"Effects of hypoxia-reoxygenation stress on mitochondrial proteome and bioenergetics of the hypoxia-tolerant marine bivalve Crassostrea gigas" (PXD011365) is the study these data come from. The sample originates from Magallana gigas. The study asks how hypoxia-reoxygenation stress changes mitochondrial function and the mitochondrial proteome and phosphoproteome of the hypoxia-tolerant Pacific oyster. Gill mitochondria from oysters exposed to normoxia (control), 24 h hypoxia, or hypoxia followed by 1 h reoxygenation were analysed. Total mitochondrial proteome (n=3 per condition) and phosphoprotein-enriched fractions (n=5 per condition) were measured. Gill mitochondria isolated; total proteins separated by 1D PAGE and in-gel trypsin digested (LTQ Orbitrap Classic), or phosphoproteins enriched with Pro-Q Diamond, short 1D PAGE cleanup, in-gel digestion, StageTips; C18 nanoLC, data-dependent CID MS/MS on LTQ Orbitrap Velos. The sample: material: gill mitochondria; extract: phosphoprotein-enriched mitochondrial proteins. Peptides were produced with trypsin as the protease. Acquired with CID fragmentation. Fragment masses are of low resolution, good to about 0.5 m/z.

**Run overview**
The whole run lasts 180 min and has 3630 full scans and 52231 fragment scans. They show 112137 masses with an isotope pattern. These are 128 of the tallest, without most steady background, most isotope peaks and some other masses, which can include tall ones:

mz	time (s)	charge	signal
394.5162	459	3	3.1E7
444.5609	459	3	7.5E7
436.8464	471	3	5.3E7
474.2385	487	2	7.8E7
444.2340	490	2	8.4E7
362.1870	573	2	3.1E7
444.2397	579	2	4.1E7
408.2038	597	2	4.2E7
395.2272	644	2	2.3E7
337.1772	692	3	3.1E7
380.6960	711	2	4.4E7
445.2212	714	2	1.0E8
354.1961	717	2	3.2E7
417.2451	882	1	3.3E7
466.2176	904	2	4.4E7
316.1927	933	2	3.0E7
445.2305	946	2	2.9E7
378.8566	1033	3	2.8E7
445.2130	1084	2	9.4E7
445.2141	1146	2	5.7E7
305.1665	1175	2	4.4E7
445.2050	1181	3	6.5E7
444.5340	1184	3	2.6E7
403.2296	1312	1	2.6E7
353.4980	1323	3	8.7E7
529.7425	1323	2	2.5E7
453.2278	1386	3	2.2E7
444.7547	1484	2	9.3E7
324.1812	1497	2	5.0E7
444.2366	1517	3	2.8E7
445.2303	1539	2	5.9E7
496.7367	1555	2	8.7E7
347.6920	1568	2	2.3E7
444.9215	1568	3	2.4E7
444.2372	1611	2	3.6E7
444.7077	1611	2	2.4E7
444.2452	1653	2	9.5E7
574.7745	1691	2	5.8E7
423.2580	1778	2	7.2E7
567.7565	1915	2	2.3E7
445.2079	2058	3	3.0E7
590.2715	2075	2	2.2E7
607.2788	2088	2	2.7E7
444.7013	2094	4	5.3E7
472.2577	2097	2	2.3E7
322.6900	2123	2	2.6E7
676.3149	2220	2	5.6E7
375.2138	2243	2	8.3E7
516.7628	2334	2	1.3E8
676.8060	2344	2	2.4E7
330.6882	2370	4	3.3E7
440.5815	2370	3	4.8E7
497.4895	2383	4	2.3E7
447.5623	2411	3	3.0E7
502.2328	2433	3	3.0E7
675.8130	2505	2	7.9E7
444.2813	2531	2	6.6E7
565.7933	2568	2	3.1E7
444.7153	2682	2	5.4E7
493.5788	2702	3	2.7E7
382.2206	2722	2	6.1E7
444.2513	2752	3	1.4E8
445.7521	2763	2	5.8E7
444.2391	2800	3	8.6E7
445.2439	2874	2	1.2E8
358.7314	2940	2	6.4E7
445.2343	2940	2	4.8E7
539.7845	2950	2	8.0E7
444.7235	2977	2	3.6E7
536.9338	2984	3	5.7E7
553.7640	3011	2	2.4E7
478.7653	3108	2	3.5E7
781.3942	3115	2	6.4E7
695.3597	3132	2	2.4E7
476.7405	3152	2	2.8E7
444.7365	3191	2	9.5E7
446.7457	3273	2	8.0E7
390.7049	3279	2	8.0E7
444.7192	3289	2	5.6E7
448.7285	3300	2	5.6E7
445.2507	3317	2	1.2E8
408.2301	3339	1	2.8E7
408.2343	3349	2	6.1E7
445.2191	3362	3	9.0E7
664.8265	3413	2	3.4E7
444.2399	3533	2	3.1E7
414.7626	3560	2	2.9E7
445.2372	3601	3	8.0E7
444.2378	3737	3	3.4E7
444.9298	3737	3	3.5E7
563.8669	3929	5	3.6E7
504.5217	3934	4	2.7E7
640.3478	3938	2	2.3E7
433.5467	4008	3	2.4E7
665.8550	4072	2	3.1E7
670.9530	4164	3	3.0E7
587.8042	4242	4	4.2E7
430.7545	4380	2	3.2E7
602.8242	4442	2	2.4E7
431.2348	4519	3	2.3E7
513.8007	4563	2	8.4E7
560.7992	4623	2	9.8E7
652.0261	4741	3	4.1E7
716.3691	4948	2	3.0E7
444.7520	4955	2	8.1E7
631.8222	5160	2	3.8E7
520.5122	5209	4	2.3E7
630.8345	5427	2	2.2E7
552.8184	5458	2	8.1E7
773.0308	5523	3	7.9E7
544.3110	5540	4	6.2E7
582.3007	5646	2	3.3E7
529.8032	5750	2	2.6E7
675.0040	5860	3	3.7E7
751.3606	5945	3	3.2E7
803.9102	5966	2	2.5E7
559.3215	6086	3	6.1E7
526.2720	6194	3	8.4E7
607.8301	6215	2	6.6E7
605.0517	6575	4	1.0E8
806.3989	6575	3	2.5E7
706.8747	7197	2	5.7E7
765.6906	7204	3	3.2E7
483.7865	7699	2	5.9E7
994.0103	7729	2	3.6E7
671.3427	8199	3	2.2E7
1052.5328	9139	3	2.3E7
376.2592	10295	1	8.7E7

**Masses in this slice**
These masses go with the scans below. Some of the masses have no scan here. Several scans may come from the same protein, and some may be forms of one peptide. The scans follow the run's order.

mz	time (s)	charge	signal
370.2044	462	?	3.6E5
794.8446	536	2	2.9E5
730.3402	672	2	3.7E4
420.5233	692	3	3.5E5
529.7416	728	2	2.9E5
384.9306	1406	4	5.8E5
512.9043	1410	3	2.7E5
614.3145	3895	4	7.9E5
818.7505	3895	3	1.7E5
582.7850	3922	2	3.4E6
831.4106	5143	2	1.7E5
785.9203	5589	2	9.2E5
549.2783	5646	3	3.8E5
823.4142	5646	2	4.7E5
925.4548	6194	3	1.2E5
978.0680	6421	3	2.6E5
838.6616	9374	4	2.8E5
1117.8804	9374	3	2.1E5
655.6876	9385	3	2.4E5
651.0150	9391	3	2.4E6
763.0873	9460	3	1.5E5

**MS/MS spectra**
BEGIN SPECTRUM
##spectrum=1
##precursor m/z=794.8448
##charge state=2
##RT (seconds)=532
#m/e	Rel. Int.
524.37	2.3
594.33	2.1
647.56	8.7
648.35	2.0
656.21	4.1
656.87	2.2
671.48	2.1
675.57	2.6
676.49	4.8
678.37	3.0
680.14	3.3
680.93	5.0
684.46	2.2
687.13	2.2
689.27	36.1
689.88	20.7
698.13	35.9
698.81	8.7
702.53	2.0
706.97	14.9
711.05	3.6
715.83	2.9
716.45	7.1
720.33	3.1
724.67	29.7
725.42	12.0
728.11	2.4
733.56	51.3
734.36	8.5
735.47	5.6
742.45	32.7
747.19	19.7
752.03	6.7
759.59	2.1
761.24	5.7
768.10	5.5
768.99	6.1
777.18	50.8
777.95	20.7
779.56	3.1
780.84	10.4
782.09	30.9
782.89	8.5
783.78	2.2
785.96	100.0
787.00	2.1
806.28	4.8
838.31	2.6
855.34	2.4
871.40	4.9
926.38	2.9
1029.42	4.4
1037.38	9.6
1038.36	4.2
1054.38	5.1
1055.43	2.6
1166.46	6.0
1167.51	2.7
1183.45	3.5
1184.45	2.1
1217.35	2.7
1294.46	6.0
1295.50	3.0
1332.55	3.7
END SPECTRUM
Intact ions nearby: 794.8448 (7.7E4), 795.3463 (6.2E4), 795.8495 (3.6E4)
Putative peptide: QQDSTSAHAQEQTAS, 99%
Source protein: Elongin-B (A0A8W8KCG1, Magallana gigas)
Matched peaks:
* 871.40 = y8
* 1029.42 = y10
* 1332.55 = y13
* 855.34 = b8
* 926.38 = b9
* 1054.38 = b10
* 1183.45 = b11
* 706.97 = b13²⁺
* 742.45 = b14²⁺
* 716.45 = y7-H2O
* 838.31 = b8-NH3
* 1037.38 = b10-NH3
* 1166.46 = b11-NH3
* 1294.46 = b12-NH3
* 647.56 = b6 or b12-H2O²⁺
* 785.96 = prec-H2O²⁺
* 1038.36 = b10-NH3+i
* 1055.43 = b10+i
* 1167.51 = b11-NH3+i
* 1184.45 = b11+i
* 1295.50 = b12-NH3+i

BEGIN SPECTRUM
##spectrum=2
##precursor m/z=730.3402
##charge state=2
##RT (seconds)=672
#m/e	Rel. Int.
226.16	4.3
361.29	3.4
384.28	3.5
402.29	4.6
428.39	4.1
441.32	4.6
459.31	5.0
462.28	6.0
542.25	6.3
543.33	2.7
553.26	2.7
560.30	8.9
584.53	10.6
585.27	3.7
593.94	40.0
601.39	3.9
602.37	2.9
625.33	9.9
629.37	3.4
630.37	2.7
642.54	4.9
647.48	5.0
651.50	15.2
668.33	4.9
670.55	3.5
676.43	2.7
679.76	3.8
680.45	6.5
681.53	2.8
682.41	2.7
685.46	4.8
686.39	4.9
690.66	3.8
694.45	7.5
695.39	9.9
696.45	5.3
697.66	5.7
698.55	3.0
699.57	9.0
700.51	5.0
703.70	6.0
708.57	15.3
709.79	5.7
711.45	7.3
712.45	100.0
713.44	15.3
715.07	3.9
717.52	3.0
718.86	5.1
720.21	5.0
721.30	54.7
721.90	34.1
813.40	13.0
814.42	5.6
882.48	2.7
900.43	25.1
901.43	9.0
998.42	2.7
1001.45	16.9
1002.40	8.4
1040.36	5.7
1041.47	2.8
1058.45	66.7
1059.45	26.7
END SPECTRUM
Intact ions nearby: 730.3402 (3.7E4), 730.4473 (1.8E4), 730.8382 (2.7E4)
Putative peptide: TGDKGTSSTYTGER, 90%
Source protein: Corrinoid adenosyltransferase MMAB (A0A8W8K0X1, Magallana gigas)
Matched peaks:
* 361.29 = y3
* 462.28 = y4
* 625.33 = y5
* 813.40 = y7
* 900.43 = y8
* 1001.45 = y9
* 1058.45 = y10
* 593.94 = y11²⁺
* 651.50 = y12²⁺
* 402.29 = b4
* 459.31 = b5
* 560.30 = b6
* 998.42 = b10
* 882.48 = y8-H2O
* 384.28 = b4-H2O
* 441.32 = b5-H2O
* 542.25 = b6-H2O
* 629.37 = b7-H2O
* 721.30 = prec-H2O²⁺
* 814.42 = y7+i
* 901.43 = y8+i
* 1002.40 = y9+i
* 1059.45 = y10+i

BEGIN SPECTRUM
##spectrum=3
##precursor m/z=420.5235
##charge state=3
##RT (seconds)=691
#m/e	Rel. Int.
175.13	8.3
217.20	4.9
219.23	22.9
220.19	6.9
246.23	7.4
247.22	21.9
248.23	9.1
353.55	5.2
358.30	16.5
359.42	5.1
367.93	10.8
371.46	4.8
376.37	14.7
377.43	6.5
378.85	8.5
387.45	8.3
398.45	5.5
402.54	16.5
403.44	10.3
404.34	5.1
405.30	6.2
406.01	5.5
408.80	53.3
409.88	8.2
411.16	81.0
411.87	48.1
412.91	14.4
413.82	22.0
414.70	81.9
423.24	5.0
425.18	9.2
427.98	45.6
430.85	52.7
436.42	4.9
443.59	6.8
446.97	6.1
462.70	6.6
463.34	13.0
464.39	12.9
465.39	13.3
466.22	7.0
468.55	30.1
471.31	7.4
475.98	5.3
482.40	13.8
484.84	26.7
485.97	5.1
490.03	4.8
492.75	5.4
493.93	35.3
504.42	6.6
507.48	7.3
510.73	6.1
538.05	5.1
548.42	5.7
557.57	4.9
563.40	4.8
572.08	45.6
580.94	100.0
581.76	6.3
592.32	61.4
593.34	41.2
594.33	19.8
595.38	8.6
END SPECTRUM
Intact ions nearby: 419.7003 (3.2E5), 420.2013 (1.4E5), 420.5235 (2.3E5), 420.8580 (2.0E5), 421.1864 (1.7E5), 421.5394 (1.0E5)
Putative peptide: VC[+71.0371]DHTEEVEK, 85%
Source protein: Succinate--CoA ligase [ADP-forming] subunit beta, mitochondrial (CGI_10016417, K1QCQ5, Magallana gigas)
Matched peaks:
* 504.42 = y4
* 367.93 = y6²⁺
* 493.93 = y8²⁺
* 580.94 = y9²⁺
* 378.85 = b6²⁺
* 246.23 = a2
* 414.70 = prec-H2O³⁺

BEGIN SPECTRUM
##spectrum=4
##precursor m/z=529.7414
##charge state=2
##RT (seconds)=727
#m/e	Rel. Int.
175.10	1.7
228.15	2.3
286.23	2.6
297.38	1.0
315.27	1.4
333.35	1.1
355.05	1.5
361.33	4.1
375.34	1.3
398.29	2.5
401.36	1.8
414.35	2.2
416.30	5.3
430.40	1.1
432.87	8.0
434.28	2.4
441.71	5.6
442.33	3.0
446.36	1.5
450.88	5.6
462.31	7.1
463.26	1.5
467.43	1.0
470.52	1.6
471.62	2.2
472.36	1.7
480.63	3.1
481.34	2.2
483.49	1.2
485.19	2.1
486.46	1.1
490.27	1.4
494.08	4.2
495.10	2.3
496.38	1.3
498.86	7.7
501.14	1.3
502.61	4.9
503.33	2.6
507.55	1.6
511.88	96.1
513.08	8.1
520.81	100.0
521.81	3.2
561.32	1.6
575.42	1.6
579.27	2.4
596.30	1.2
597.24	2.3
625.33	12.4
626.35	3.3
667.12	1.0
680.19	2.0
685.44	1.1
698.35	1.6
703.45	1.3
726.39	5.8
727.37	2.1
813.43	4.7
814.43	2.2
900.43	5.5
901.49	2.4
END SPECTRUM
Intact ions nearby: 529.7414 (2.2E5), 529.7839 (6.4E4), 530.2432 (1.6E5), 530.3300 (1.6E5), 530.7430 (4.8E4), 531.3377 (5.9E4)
Compared with scan 2, this peptide measures about 401.20 Da lighter. Recurring here: that scan's y3, y4, y5, y7 and y8. Shifted by that mass, divided by the ion's charge: scan 2's b10 to 597.24 (b6 here), y12²⁺ to 450.88 (y8²⁺ here).
Putative peptide: GTSSTYTGER, 99%
Source protein: Corrinoid adenosyltransferase MMAB (A0A8W8K0X1, Magallana gigas)
Matched peaks:
* 361.33 = y3
* 462.31 = y4
* 625.33 = y5
* 726.39 = y6
* 813.43 = y7
* 900.43 = y8
* 450.88 = y8²⁺
* 434.28 = b5
* 597.24 = b6
* 286.23 = y2-H2O
* 228.15 = b3-H2O
* 416.30 = b5-H2O
* 579.27 = b6-H2O
* 520.81 = prec-H2O²⁺
* 463.26 = y4+i
* 626.35 = y5+i
* 814.43 = y7+i
* 901.49 = y8+i

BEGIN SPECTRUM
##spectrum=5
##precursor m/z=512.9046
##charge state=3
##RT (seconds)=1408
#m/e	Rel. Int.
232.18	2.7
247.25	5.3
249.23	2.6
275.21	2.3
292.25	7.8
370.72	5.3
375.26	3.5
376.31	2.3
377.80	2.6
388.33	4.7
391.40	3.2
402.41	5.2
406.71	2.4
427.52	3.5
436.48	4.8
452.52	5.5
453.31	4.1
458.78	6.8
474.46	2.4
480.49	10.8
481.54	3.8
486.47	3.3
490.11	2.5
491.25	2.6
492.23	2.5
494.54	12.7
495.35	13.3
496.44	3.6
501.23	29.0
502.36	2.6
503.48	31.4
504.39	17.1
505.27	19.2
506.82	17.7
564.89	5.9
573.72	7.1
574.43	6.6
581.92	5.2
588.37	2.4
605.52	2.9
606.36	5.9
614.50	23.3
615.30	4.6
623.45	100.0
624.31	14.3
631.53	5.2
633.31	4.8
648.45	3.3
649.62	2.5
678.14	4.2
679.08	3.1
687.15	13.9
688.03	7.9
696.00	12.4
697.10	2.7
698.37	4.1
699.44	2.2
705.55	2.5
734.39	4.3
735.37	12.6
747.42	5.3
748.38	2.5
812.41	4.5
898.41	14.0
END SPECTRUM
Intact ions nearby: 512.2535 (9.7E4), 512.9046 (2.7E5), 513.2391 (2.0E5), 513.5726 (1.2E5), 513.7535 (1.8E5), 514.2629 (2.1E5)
Putative peptide: YKVC[+57.0215]DHTEEVEK, 99%
Source protein: Succinate--CoA ligase [ADP-forming] subunit beta, mitochondrial (CGI_10016417, K1QCQ5, Magallana gigas)
Matched peaks:
* 375.26 = y3
* 633.31 = y5
* 734.39 = y6
* 623.45 = y10²⁺
* 292.25 = b2
* 696.00 = b11²⁺
* 614.50 = y10-H2O²⁺

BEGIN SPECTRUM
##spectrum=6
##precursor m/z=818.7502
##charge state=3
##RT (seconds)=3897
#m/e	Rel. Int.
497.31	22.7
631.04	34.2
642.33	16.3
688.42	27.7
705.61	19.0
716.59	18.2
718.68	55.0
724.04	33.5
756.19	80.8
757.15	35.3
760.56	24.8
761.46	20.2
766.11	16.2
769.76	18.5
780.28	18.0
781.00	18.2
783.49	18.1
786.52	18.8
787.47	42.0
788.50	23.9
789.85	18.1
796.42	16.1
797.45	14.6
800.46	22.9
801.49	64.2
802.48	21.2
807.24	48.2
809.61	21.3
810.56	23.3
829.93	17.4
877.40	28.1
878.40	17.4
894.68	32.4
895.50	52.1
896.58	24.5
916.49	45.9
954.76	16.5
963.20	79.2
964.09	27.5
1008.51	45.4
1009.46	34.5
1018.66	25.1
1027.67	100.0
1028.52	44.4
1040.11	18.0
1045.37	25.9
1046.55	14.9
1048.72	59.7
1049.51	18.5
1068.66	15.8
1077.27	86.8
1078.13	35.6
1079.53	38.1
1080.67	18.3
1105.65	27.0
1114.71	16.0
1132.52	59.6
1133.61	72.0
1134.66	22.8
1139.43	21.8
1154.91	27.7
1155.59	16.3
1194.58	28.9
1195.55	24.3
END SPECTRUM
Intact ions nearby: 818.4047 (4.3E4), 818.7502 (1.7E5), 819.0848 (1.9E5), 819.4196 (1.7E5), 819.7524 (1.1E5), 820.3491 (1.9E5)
Putative peptide: STIVEHEVIADKSEEANQDLVK, 99%
Source protein: SEA domain-containing protein (CGI_10026807, K1QCS2, Magallana gigas)
Matched peaks:
* 787.47 = y7
* 916.49 = y8
* 1045.37 = y9
* 1132.52 = y10
* 631.04 = y11²⁺
* 688.42 = y12²⁺
* 724.04 = y13²⁺
* 780.28 = y14²⁺
* 829.93 = y15²⁺
* 894.68 = y16²⁺
* 963.20 = y17²⁺
* 1027.67 = y18²⁺
* 1077.27 = y19²⁺
* 718.68 = y19³⁺
* 1133.61 = y20²⁺
* 756.19 = y20³⁺
* 796.42 = b7
* 895.50 = b8
* 1008.51 = b9
* 1079.53 = b10
* 1194.58 = b11
* 705.61 = b13²⁺
* 1048.72 = b19²⁺
* 877.40 = b8-H2O
* 788.50 = y7+i
* 878.40 = b8-H2O+i
* 896.58 = b8+i
* 1009.46 = b9+i
* 1046.55 = y9+i
* 1080.67 = b10+i
* 1195.55 = b11+i

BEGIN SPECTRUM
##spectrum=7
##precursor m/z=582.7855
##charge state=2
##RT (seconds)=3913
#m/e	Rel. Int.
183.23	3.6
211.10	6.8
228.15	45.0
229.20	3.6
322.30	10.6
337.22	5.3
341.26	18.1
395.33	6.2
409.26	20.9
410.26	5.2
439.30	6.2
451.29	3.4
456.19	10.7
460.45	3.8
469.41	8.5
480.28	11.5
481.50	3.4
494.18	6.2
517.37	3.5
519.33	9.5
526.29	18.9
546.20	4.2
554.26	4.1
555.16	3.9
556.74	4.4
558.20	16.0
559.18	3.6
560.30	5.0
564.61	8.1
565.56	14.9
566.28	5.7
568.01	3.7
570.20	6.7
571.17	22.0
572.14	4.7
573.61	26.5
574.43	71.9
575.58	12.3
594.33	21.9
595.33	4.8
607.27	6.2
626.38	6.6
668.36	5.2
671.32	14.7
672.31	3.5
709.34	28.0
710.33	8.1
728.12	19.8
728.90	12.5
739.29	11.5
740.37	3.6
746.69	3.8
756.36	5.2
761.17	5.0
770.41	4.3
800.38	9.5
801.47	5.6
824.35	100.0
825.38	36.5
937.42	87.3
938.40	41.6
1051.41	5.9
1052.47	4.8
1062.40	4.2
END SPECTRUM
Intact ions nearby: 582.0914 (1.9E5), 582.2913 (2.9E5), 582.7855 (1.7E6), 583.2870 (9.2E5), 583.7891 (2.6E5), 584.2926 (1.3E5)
Putative peptide: INIDDNASFR, 99%
Source protein: Succinate--CoA ligase [ADP-forming] subunit beta, mitochondrial (CGI_10016417, K1QCQ5, Magallana gigas)
Matched peaks:
* 322.30 = y2
* 409.26 = y3
* 480.28 = y4
* 594.33 = y5
* 709.34 = y6
* 824.35 = y7
* 937.42 = y8
* 469.41 = y8²⁺
* 1051.41 = y9
* 526.29 = y9²⁺
* 228.15 = b2
* 341.26 = b3
* 456.19 = b4
* 571.17 = b5
* 756.36 = b7
* 211.10 = b2-NH3
* 439.30 = b4-NH3
* 554.26 = b5-NH3
* 668.36 = b6-NH3
* 739.29 = b7-NH3
* 573.61 = prec-H2O²⁺
* 410.26 = y3+i
* 572.14 = b5+i
* 595.33 = y5+i
* 710.33 = y6+i
* 740.37 = b7-NH3+i
* 825.38 = y7+i
* 938.40 = y8+i
* 1052.47 = y9+i

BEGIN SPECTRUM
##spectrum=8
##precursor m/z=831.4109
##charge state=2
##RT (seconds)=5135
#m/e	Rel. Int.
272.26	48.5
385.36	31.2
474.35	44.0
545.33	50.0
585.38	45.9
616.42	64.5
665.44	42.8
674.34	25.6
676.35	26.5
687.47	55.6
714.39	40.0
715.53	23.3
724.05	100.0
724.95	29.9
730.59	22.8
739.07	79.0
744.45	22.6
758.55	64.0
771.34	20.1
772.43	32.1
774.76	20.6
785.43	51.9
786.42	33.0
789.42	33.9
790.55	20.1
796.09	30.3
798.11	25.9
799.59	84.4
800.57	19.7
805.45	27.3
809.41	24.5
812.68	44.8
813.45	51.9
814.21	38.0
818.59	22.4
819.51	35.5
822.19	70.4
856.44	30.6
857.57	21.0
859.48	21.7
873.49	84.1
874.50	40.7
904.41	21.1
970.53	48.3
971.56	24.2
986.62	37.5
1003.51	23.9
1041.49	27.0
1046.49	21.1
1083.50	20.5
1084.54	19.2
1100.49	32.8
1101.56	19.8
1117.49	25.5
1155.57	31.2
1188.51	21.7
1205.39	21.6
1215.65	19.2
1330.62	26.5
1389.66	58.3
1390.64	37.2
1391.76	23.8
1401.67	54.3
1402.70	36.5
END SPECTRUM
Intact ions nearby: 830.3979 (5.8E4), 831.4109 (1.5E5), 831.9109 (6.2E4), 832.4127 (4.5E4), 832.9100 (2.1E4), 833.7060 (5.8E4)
Putative peptide: IM[+15.9949]ADDNLDAAAATVVR, 99%
Source protein: Succinate--CoA ligase [ADP-forming] subunit beta, mitochondrial (CGI_10016417, K1QCQ5, Magallana gigas)
Matched peaks:
* 474.35 = y4
* 545.33 = y5
* 616.42 = y6
* 687.47 = y7
* 758.55 = y8
* 873.49 = y9
* 986.62 = y10
* 1215.65 = y12
* 1330.62 = y13
* 1401.67 = y14
* 676.35 = b6
* 789.42 = b7
* 904.41 = b8
* 1046.49 = b10
* 1117.49 = b11
* 1188.51 = b12
* 771.34 = b7-H2O
* 1100.49 = y11 or b11-NH3
* 822.19 = prec-H2O²⁺
* 790.55 = b7+i
* 874.50 = y9+i
* 1402.70 = y14+i

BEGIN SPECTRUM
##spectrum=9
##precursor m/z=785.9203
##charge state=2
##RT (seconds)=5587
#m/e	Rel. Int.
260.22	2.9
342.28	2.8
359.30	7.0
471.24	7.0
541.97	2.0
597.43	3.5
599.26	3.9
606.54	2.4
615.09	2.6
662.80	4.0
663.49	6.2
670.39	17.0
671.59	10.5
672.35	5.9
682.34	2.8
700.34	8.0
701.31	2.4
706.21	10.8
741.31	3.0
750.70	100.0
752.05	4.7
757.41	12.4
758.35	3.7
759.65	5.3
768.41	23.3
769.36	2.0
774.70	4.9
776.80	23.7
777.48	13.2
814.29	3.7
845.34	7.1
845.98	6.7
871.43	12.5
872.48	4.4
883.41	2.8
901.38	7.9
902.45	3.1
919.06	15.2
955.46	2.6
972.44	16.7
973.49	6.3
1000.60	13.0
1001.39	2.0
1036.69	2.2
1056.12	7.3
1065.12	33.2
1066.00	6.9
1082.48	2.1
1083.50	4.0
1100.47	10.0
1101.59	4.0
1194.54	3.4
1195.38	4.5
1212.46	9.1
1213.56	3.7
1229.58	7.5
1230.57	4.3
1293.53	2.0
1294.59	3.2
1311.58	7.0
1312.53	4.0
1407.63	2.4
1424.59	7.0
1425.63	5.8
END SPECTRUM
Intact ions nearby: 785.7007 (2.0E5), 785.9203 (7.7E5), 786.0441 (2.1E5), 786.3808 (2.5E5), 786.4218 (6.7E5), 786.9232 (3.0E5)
Putative peptide: unassigned

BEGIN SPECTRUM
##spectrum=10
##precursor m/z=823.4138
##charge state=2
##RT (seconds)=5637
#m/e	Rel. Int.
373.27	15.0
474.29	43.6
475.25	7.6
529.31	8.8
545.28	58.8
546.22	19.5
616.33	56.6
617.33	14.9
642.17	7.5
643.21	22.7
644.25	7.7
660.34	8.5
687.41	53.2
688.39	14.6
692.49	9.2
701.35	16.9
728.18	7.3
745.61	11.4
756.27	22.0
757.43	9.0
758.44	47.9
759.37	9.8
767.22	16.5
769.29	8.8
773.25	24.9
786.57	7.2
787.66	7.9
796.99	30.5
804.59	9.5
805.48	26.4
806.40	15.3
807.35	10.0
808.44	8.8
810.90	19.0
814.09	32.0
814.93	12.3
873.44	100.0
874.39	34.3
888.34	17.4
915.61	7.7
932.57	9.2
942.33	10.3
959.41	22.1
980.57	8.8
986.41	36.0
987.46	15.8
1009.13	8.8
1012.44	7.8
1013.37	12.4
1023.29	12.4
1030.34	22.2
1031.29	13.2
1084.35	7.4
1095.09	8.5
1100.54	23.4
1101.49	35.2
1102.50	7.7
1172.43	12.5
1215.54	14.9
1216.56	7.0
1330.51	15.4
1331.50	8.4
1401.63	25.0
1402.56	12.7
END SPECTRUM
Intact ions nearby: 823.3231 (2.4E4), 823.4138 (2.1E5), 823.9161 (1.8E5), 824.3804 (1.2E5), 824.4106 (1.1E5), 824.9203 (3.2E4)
Against scan 8, the neutral mass is about 15.99 Da lighter. The peaks in common include scan 8's y6, y7, y8, y9, y10, y12, y13 and y14. Moved by the same mass: scan 8's b6 to 660.34, b7 to 773.25, b8 to 888.34, b10 to 1030.34, b11 to 1101.49.
Putative peptide: IMADDNLDAAAATVVR, 99%
Source protein: Succinate--CoA ligase [ADP-forming] subunit beta, mitochondrial (CGI_10016417, K1QCQ5, Magallana gigas)
Matched peaks:
* 373.27 = y3
* 474.29 = y4
* 545.28 = y5
* 616.33 = y6
* 687.41 = y7
* 758.44 = y8
* 873.44 = y9
* 986.41 = y10
* 1100.54 = y11
* 1215.54 = y12
* 1330.51 = y13
* 1401.63 = y14
* 701.35 = y14²⁺
* 546.22 = b5
* 660.34 = b6
* 773.25 = b7
* 888.34 = b8
* 959.41 = b9
* 1030.34 = b10
* 1101.49 = b11
* 1172.43 = b12
* 642.17 = b6-H2O
* 643.21 = b6-NH3
* 756.27 = b7-NH3
* 942.33 = b9-NH3
* 1012.44 = b10-H2O
* 1013.37 = b10-NH3
* 1084.35 = b11-NH3
* 814.09 = prec-H2O²⁺
* 475.25 = y4+i
* 617.33 = y6+i
* 644.25 = b6-NH3+i
* 688.39 = y7+i
* 757.43 = b7-NH3+i
* 759.37 = y8+i
* 874.39 = y9+i
* 987.46 = y10+i
* 1031.29 = b10+i
* 1102.50 = b11+i
* 1216.56 = y12+i
* 1331.50 = y13+i
* 1402.56 = y14+i

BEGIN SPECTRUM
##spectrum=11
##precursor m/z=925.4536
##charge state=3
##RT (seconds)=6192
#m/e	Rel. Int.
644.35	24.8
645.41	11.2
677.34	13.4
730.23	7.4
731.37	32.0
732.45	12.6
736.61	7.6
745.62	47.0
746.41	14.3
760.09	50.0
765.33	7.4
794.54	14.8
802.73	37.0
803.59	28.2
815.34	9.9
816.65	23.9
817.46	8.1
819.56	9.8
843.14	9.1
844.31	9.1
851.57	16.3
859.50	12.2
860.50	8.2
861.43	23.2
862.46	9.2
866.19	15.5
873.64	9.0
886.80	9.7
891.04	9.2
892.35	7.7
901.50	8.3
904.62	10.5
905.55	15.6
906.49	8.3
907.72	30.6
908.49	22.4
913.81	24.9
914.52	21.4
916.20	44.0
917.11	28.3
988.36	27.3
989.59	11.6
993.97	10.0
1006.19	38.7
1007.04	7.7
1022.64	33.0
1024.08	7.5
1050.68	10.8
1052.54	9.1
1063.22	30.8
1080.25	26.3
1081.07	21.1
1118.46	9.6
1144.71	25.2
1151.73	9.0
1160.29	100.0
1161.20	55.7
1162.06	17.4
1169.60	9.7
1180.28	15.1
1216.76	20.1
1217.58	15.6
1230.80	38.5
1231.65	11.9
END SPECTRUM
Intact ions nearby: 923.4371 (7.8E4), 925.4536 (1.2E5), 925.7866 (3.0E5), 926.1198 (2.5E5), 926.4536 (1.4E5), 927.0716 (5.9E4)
Putative peptide: VGANIC[+57.0215]DGQQVIGFQC[+57.0215]EGLRPDLAR at M+1, 90%
Source protein: Neurotrypsin (CGI_10015645, K1QUE4, Magallana gigas)
Matched peaks:
* 731.37 = y12²⁺
* 760.09 = y13²⁺
* 816.65 = y14²⁺
* 866.19 = y15²⁺
* 993.97 = y17²⁺
* 1022.64 = y18²⁺
* 1080.25 = y19²⁺
* 1160.29 = y20²⁺
* 1216.76 = y21²⁺
* 892.35 = y24³⁺
* 730.23 = b7
* 794.54 = b15²⁺
* 1024.08 = b19²⁺
* 1169.60 = y10-NH3

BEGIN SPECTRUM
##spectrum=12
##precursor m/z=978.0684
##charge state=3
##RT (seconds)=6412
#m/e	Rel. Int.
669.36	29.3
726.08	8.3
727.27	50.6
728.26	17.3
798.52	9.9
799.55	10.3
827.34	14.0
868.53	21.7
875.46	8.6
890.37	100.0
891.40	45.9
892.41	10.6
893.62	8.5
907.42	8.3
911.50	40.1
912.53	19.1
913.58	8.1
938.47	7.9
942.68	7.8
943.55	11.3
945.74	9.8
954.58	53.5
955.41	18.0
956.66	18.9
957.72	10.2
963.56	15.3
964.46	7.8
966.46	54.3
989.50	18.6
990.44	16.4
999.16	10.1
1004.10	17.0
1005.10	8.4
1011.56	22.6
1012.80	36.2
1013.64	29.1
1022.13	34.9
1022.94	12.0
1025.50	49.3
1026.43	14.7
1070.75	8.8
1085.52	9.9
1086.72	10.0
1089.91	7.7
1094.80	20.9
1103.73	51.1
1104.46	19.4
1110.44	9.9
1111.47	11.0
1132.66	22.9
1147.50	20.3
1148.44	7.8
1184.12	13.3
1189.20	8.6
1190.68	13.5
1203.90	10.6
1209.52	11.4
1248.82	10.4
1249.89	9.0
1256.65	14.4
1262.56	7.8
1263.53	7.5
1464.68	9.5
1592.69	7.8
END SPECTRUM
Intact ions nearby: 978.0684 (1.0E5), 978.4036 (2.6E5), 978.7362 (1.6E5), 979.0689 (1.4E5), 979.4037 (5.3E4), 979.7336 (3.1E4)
Putative peptide: HDATMIEINPMSESNDGTVYC[+71.0371]MDC[+57.0215]K, 90%
Source protein: Succinate--CoA ligase [ADP-forming] subunit beta, mitochondrial (CGI_10016417, K1QCQ5, Magallana gigas)
Matched peaks:
* 727.27 = y5
* 890.37 = y6
* 989.50 = y7
* 1147.50 = y9
* 1262.56 = y10
* 1592.69 = y13
* 954.58 = y16²⁺
* 1011.56 = y17²⁺
* 1132.66 = y19²⁺
* 1189.20 = y20²⁺
* 669.36 = b6
* 798.52 = b7
* 911.50 = b8
* 1025.50 = b9
* 1022.13 = b19²⁺
* 1103.73 = b20²⁺
* 1190.68 = b21²⁺
* 963.56 = b18-H2O²⁺
* 728.26 = y5+i
* 891.40 = y6+i
* 912.53 = b8+i
* 1026.43 = b9+i
* 1148.44 = y9+i
* 1263.53 = y10+i

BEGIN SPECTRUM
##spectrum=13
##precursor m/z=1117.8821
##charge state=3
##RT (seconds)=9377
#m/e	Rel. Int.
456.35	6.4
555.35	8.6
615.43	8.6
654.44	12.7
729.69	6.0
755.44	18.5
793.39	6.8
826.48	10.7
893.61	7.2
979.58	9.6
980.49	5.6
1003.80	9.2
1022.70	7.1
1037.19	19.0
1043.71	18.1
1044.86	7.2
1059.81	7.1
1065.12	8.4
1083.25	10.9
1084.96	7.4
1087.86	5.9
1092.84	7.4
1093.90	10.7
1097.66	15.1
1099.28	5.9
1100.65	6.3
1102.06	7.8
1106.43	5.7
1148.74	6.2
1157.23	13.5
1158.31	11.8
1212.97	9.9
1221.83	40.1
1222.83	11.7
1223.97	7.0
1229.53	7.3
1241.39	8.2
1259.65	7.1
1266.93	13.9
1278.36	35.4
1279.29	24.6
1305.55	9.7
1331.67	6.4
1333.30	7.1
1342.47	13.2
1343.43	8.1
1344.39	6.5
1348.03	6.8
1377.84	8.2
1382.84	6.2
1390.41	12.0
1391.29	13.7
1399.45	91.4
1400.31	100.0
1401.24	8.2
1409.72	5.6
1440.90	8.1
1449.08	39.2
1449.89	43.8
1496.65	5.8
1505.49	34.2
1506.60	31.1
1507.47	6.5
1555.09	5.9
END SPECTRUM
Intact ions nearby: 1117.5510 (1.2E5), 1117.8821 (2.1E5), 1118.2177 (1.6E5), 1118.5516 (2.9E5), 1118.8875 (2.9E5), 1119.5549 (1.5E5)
Putative peptide: DQVLVNQLEQVQC[+57.0215]VLQDIGSC[+57.0215]VATPHSSAR, 99%
Source protein: Corrinoid adenosyltransferase MMAB (A0A8W8K0X1, Magallana gigas)
Matched peaks:
* 654.44 = y6
* 755.44 = y7
* 826.48 = y8
* 1229.53 = y12
* 615.43 = y12²⁺
* 793.39 = y15²⁺
* 979.58 = y18²⁺
* 1043.71 = y19²⁺
* 1157.23 = y21²⁺
* 1221.83 = y22²⁺
* 1278.36 = y23²⁺
* 1399.45 = y25²⁺
* 1449.08 = y26²⁺
* 1505.49 = y27²⁺
* 1037.19 = y28³⁺
* 456.35 = b4
* 555.35 = b5
* 1266.93 = b11
* 1333.30 = y24-H2O²⁺
* 1390.41 = y25-H2O²⁺
* 893.61 = b8-NH3
* 1022.70 = b9-NH3
* 1377.84 = b12-NH3
* 1342.47 = y24²⁺ or y13

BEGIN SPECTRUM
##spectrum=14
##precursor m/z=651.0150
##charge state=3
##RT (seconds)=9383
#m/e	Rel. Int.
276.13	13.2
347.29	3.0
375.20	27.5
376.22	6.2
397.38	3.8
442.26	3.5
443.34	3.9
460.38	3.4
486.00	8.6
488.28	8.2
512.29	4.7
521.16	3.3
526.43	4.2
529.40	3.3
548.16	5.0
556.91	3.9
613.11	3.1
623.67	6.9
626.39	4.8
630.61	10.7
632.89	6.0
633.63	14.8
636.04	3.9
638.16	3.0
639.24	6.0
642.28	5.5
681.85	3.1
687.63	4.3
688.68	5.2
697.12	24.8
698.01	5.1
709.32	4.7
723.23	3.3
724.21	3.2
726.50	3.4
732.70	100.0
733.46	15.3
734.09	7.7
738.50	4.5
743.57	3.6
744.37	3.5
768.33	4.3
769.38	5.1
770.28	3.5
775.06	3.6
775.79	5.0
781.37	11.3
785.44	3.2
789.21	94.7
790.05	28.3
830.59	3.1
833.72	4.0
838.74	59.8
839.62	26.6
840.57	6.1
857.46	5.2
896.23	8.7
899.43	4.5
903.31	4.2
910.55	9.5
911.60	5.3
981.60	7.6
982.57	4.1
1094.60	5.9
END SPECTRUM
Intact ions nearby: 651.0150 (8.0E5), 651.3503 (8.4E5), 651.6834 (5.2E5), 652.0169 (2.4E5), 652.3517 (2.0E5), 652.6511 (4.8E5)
Putative peptide: C[+57.0215]DVIAQGIIAAAEELHLK, 99%
Source protein: Succinate--CoA ligase [ADP-forming] subunit beta, mitochondrial (CGI_10016417, K1QCQ5, Magallana gigas)
Matched peaks:
* 397.38 = y3
* 910.55 = y8
* 981.60 = y9
* 632.89 = y12²⁺
* 697.12 = y13²⁺
* 732.70 = y14²⁺
* 789.21 = y15²⁺
* 838.74 = y16²⁺
* 896.23 = y17²⁺
* 276.13 = b2
* 375.20 = b3
* 488.28 = b4
* 857.46 = b8
* 486.00 = b9²⁺
* 556.91 = b11²⁺
* 347.29 = a3
* 376.22 = b3+i
* 911.60 = y8+i
* 982.57 = y9+i

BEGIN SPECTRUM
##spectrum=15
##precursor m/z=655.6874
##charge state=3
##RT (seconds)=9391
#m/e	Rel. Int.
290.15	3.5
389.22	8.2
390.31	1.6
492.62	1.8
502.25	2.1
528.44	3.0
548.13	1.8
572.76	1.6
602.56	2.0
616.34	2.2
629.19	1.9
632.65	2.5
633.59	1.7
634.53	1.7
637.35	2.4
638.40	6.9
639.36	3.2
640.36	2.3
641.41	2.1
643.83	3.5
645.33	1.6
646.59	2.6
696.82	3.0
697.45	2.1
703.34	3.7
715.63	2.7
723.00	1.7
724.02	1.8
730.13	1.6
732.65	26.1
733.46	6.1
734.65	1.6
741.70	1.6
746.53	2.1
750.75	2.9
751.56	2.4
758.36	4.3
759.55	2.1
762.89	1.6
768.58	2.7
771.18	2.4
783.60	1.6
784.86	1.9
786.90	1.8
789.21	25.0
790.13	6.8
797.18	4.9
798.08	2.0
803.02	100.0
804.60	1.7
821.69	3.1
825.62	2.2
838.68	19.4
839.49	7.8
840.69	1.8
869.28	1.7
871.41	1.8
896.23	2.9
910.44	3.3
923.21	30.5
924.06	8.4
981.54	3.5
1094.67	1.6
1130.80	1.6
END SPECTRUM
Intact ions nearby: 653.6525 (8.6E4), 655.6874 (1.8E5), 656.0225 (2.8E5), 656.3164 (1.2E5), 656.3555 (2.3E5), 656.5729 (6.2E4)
Against scan 14, the neutral mass is about 14.02 Da heavier. The peaks in common include that scan's y9, y13²⁺, y14²⁺, y15²⁺, y16²⁺ and y17²⁺. Shifted by that mass: that scan's b2 to 290.15, b3 to 389.22, b4 to 502.25.
Putative peptide: C[+71.0371]DVIAQGIIAAAEELHLK, 90%
Source protein: Succinate--CoA ligase [ADP-forming] subunit beta, mitochondrial (CGI_10016417, K1QCQ5, Magallana gigas)
Matched peaks:
* 768.58 = y6
* 981.54 = y9
* 1094.67 = y10
* 696.82 = y13²⁺
* 732.65 = y14²⁺
* 789.21 = y15²⁺
* 838.68 = y16²⁺
* 896.23 = y17²⁺
* 290.15 = b2
* 389.22 = b3
* 502.25 = b4
* 758.36 = b7
* 528.44 = b10²⁺
* 390.31 = b3+i
* 759.55 = b7+i

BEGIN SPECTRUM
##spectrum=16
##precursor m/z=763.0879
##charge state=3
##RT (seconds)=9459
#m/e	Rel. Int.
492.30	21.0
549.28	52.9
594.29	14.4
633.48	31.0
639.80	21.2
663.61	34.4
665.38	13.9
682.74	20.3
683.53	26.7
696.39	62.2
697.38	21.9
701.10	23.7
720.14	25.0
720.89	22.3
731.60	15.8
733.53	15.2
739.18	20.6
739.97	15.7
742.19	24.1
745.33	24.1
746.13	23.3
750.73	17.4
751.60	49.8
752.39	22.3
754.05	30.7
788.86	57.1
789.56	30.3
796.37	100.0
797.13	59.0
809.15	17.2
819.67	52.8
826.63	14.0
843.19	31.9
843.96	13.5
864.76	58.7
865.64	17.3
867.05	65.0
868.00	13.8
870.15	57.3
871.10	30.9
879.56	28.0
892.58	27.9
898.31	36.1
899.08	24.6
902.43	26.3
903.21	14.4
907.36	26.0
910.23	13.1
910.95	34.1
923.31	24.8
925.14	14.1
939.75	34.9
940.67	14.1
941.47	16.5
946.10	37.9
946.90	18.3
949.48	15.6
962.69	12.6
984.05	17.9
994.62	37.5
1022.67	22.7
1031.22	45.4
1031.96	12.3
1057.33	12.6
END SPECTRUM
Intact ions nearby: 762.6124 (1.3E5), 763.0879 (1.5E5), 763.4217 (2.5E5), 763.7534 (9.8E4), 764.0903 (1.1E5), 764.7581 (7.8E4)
Putative peptide: LITSDPNVQAILVNIFGGIM[+15.9949]R, 90%
Source protein: Succinate--CoA ligase [ADP-forming] subunit beta, mitochondrial (CGI_10016417, K1QCQ5, Magallana gigas)
Matched peaks:
* 492.30 = y4
* 549.28 = y5
* 696.39 = y6
* 923.31 = y8
* 1022.67 = y9
* 879.56 = y16²⁺
* 1031.22 = y19²⁺
* 633.48 = b12²⁺
* 796.37 = b15²⁺
* 870.15 = b16²⁺
* 898.31 = b17²⁺
* 1057.33 = b20²⁺
* 697.38 = y6+i

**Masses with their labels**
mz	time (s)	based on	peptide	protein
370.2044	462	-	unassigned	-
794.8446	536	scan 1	QQDSTSAHAQEQTAS	Elongin-B (A0A8W8KCG1)
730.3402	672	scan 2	TGDKGTSSTYTGER	Corrinoid adenosyltransferase MMAB (A0A8W8K0X1)
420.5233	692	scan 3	VC[+71.0371]DHTEEVEK	Succinate--CoA ligase [ADP-forming] subunit beta, mitochondrial (K1QCQ5)
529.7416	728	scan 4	GTSSTYTGER	Corrinoid adenosyltransferase MMAB (A0A8W8K0X1)
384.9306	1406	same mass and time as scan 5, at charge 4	YKVC[+57.0215]DHTEEVEK	Succinate--CoA ligase [ADP-forming] subunit beta, mitochondrial (K1QCQ5)
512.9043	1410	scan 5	YKVC[+57.0215]DHTEEVEK	Succinate--CoA ligase [ADP-forming] subunit beta, mitochondrial (K1QCQ5)
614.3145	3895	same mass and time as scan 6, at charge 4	STIVEHEVIADKSEEANQDLVK	SEA domain-containing protein (K1QCS2)
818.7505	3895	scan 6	STIVEHEVIADKSEEANQDLVK	SEA domain-containing protein (K1QCS2)
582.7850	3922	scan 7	INIDDNASFR	Succinate--CoA ligase [ADP-forming] subunit beta, mitochondrial (K1QCQ5)
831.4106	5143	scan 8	IM[+15.9949]ADDNLDAAAATVVR	Succinate--CoA ligase [ADP-forming] subunit beta, mitochondrial (K1QCQ5)
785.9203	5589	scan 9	unassigned	-
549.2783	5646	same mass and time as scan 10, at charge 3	IMADDNLDAAAATVVR	Succinate--CoA ligase [ADP-forming] subunit beta, mitochondrial (K1QCQ5)
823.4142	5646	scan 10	IMADDNLDAAAATVVR	Succinate--CoA ligase [ADP-forming] subunit beta, mitochondrial (K1QCQ5)
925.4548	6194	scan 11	VGANIC[+57.0215]DGQQVIGFQC[+57.0215]EGLRPDLAR at M+1	Neurotrypsin (K1QUE4)
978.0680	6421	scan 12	HDATMIEINPMSESNDGTVYC[+71.0371]MDC[+57.0215]K	Succinate--CoA ligase [ADP-forming] subunit beta, mitochondrial (K1QCQ5)
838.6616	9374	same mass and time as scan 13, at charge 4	DQVLVNQLEQVQC[+57.0215]VLQDIGSC[+57.0215]VATPHSSAR	Corrinoid adenosyltransferase MMAB (A0A8W8K0X1)
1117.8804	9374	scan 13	DQVLVNQLEQVQC[+57.0215]VLQDIGSC[+57.0215]VATPHSSAR	Corrinoid adenosyltransferase MMAB (A0A8W8K0X1)
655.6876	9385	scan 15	C[+71.0371]DVIAQGIIAAAEELHLK	Succinate--CoA ligase [ADP-forming] subunit beta, mitochondrial (K1QCQ5)
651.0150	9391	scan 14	C[+57.0215]DVIAQGIIAAAEELHLK	Succinate--CoA ligase [ADP-forming] subunit beta, mitochondrial (K1QCQ5)
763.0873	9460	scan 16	LITSDPNVQAILVNIFGGIM[+15.9949]R	Succinate--CoA ligase [ADP-forming] subunit beta, mitochondrial (K1QCQ5)

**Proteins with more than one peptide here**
- Scans 2, 4 and 13: 3 peptides of Corrinoid adenosyltransferase MMAB (A0A8W8K0X1, Magallana gigas). These scans cover residues 402-415 and 445-474 of its 589 residues.
- Scans 3, 5, 7, 8, 10, 12, 14, 15 and 16: 7 peptides of Succinate--CoA ligase [ADP-forming] subunit beta, mitochondrial (CGI_10016417, K1QCQ5, Magallana gigas). These scans cover residues 59-70, 239-273, 352-390 and 416-431 of its 452 residues.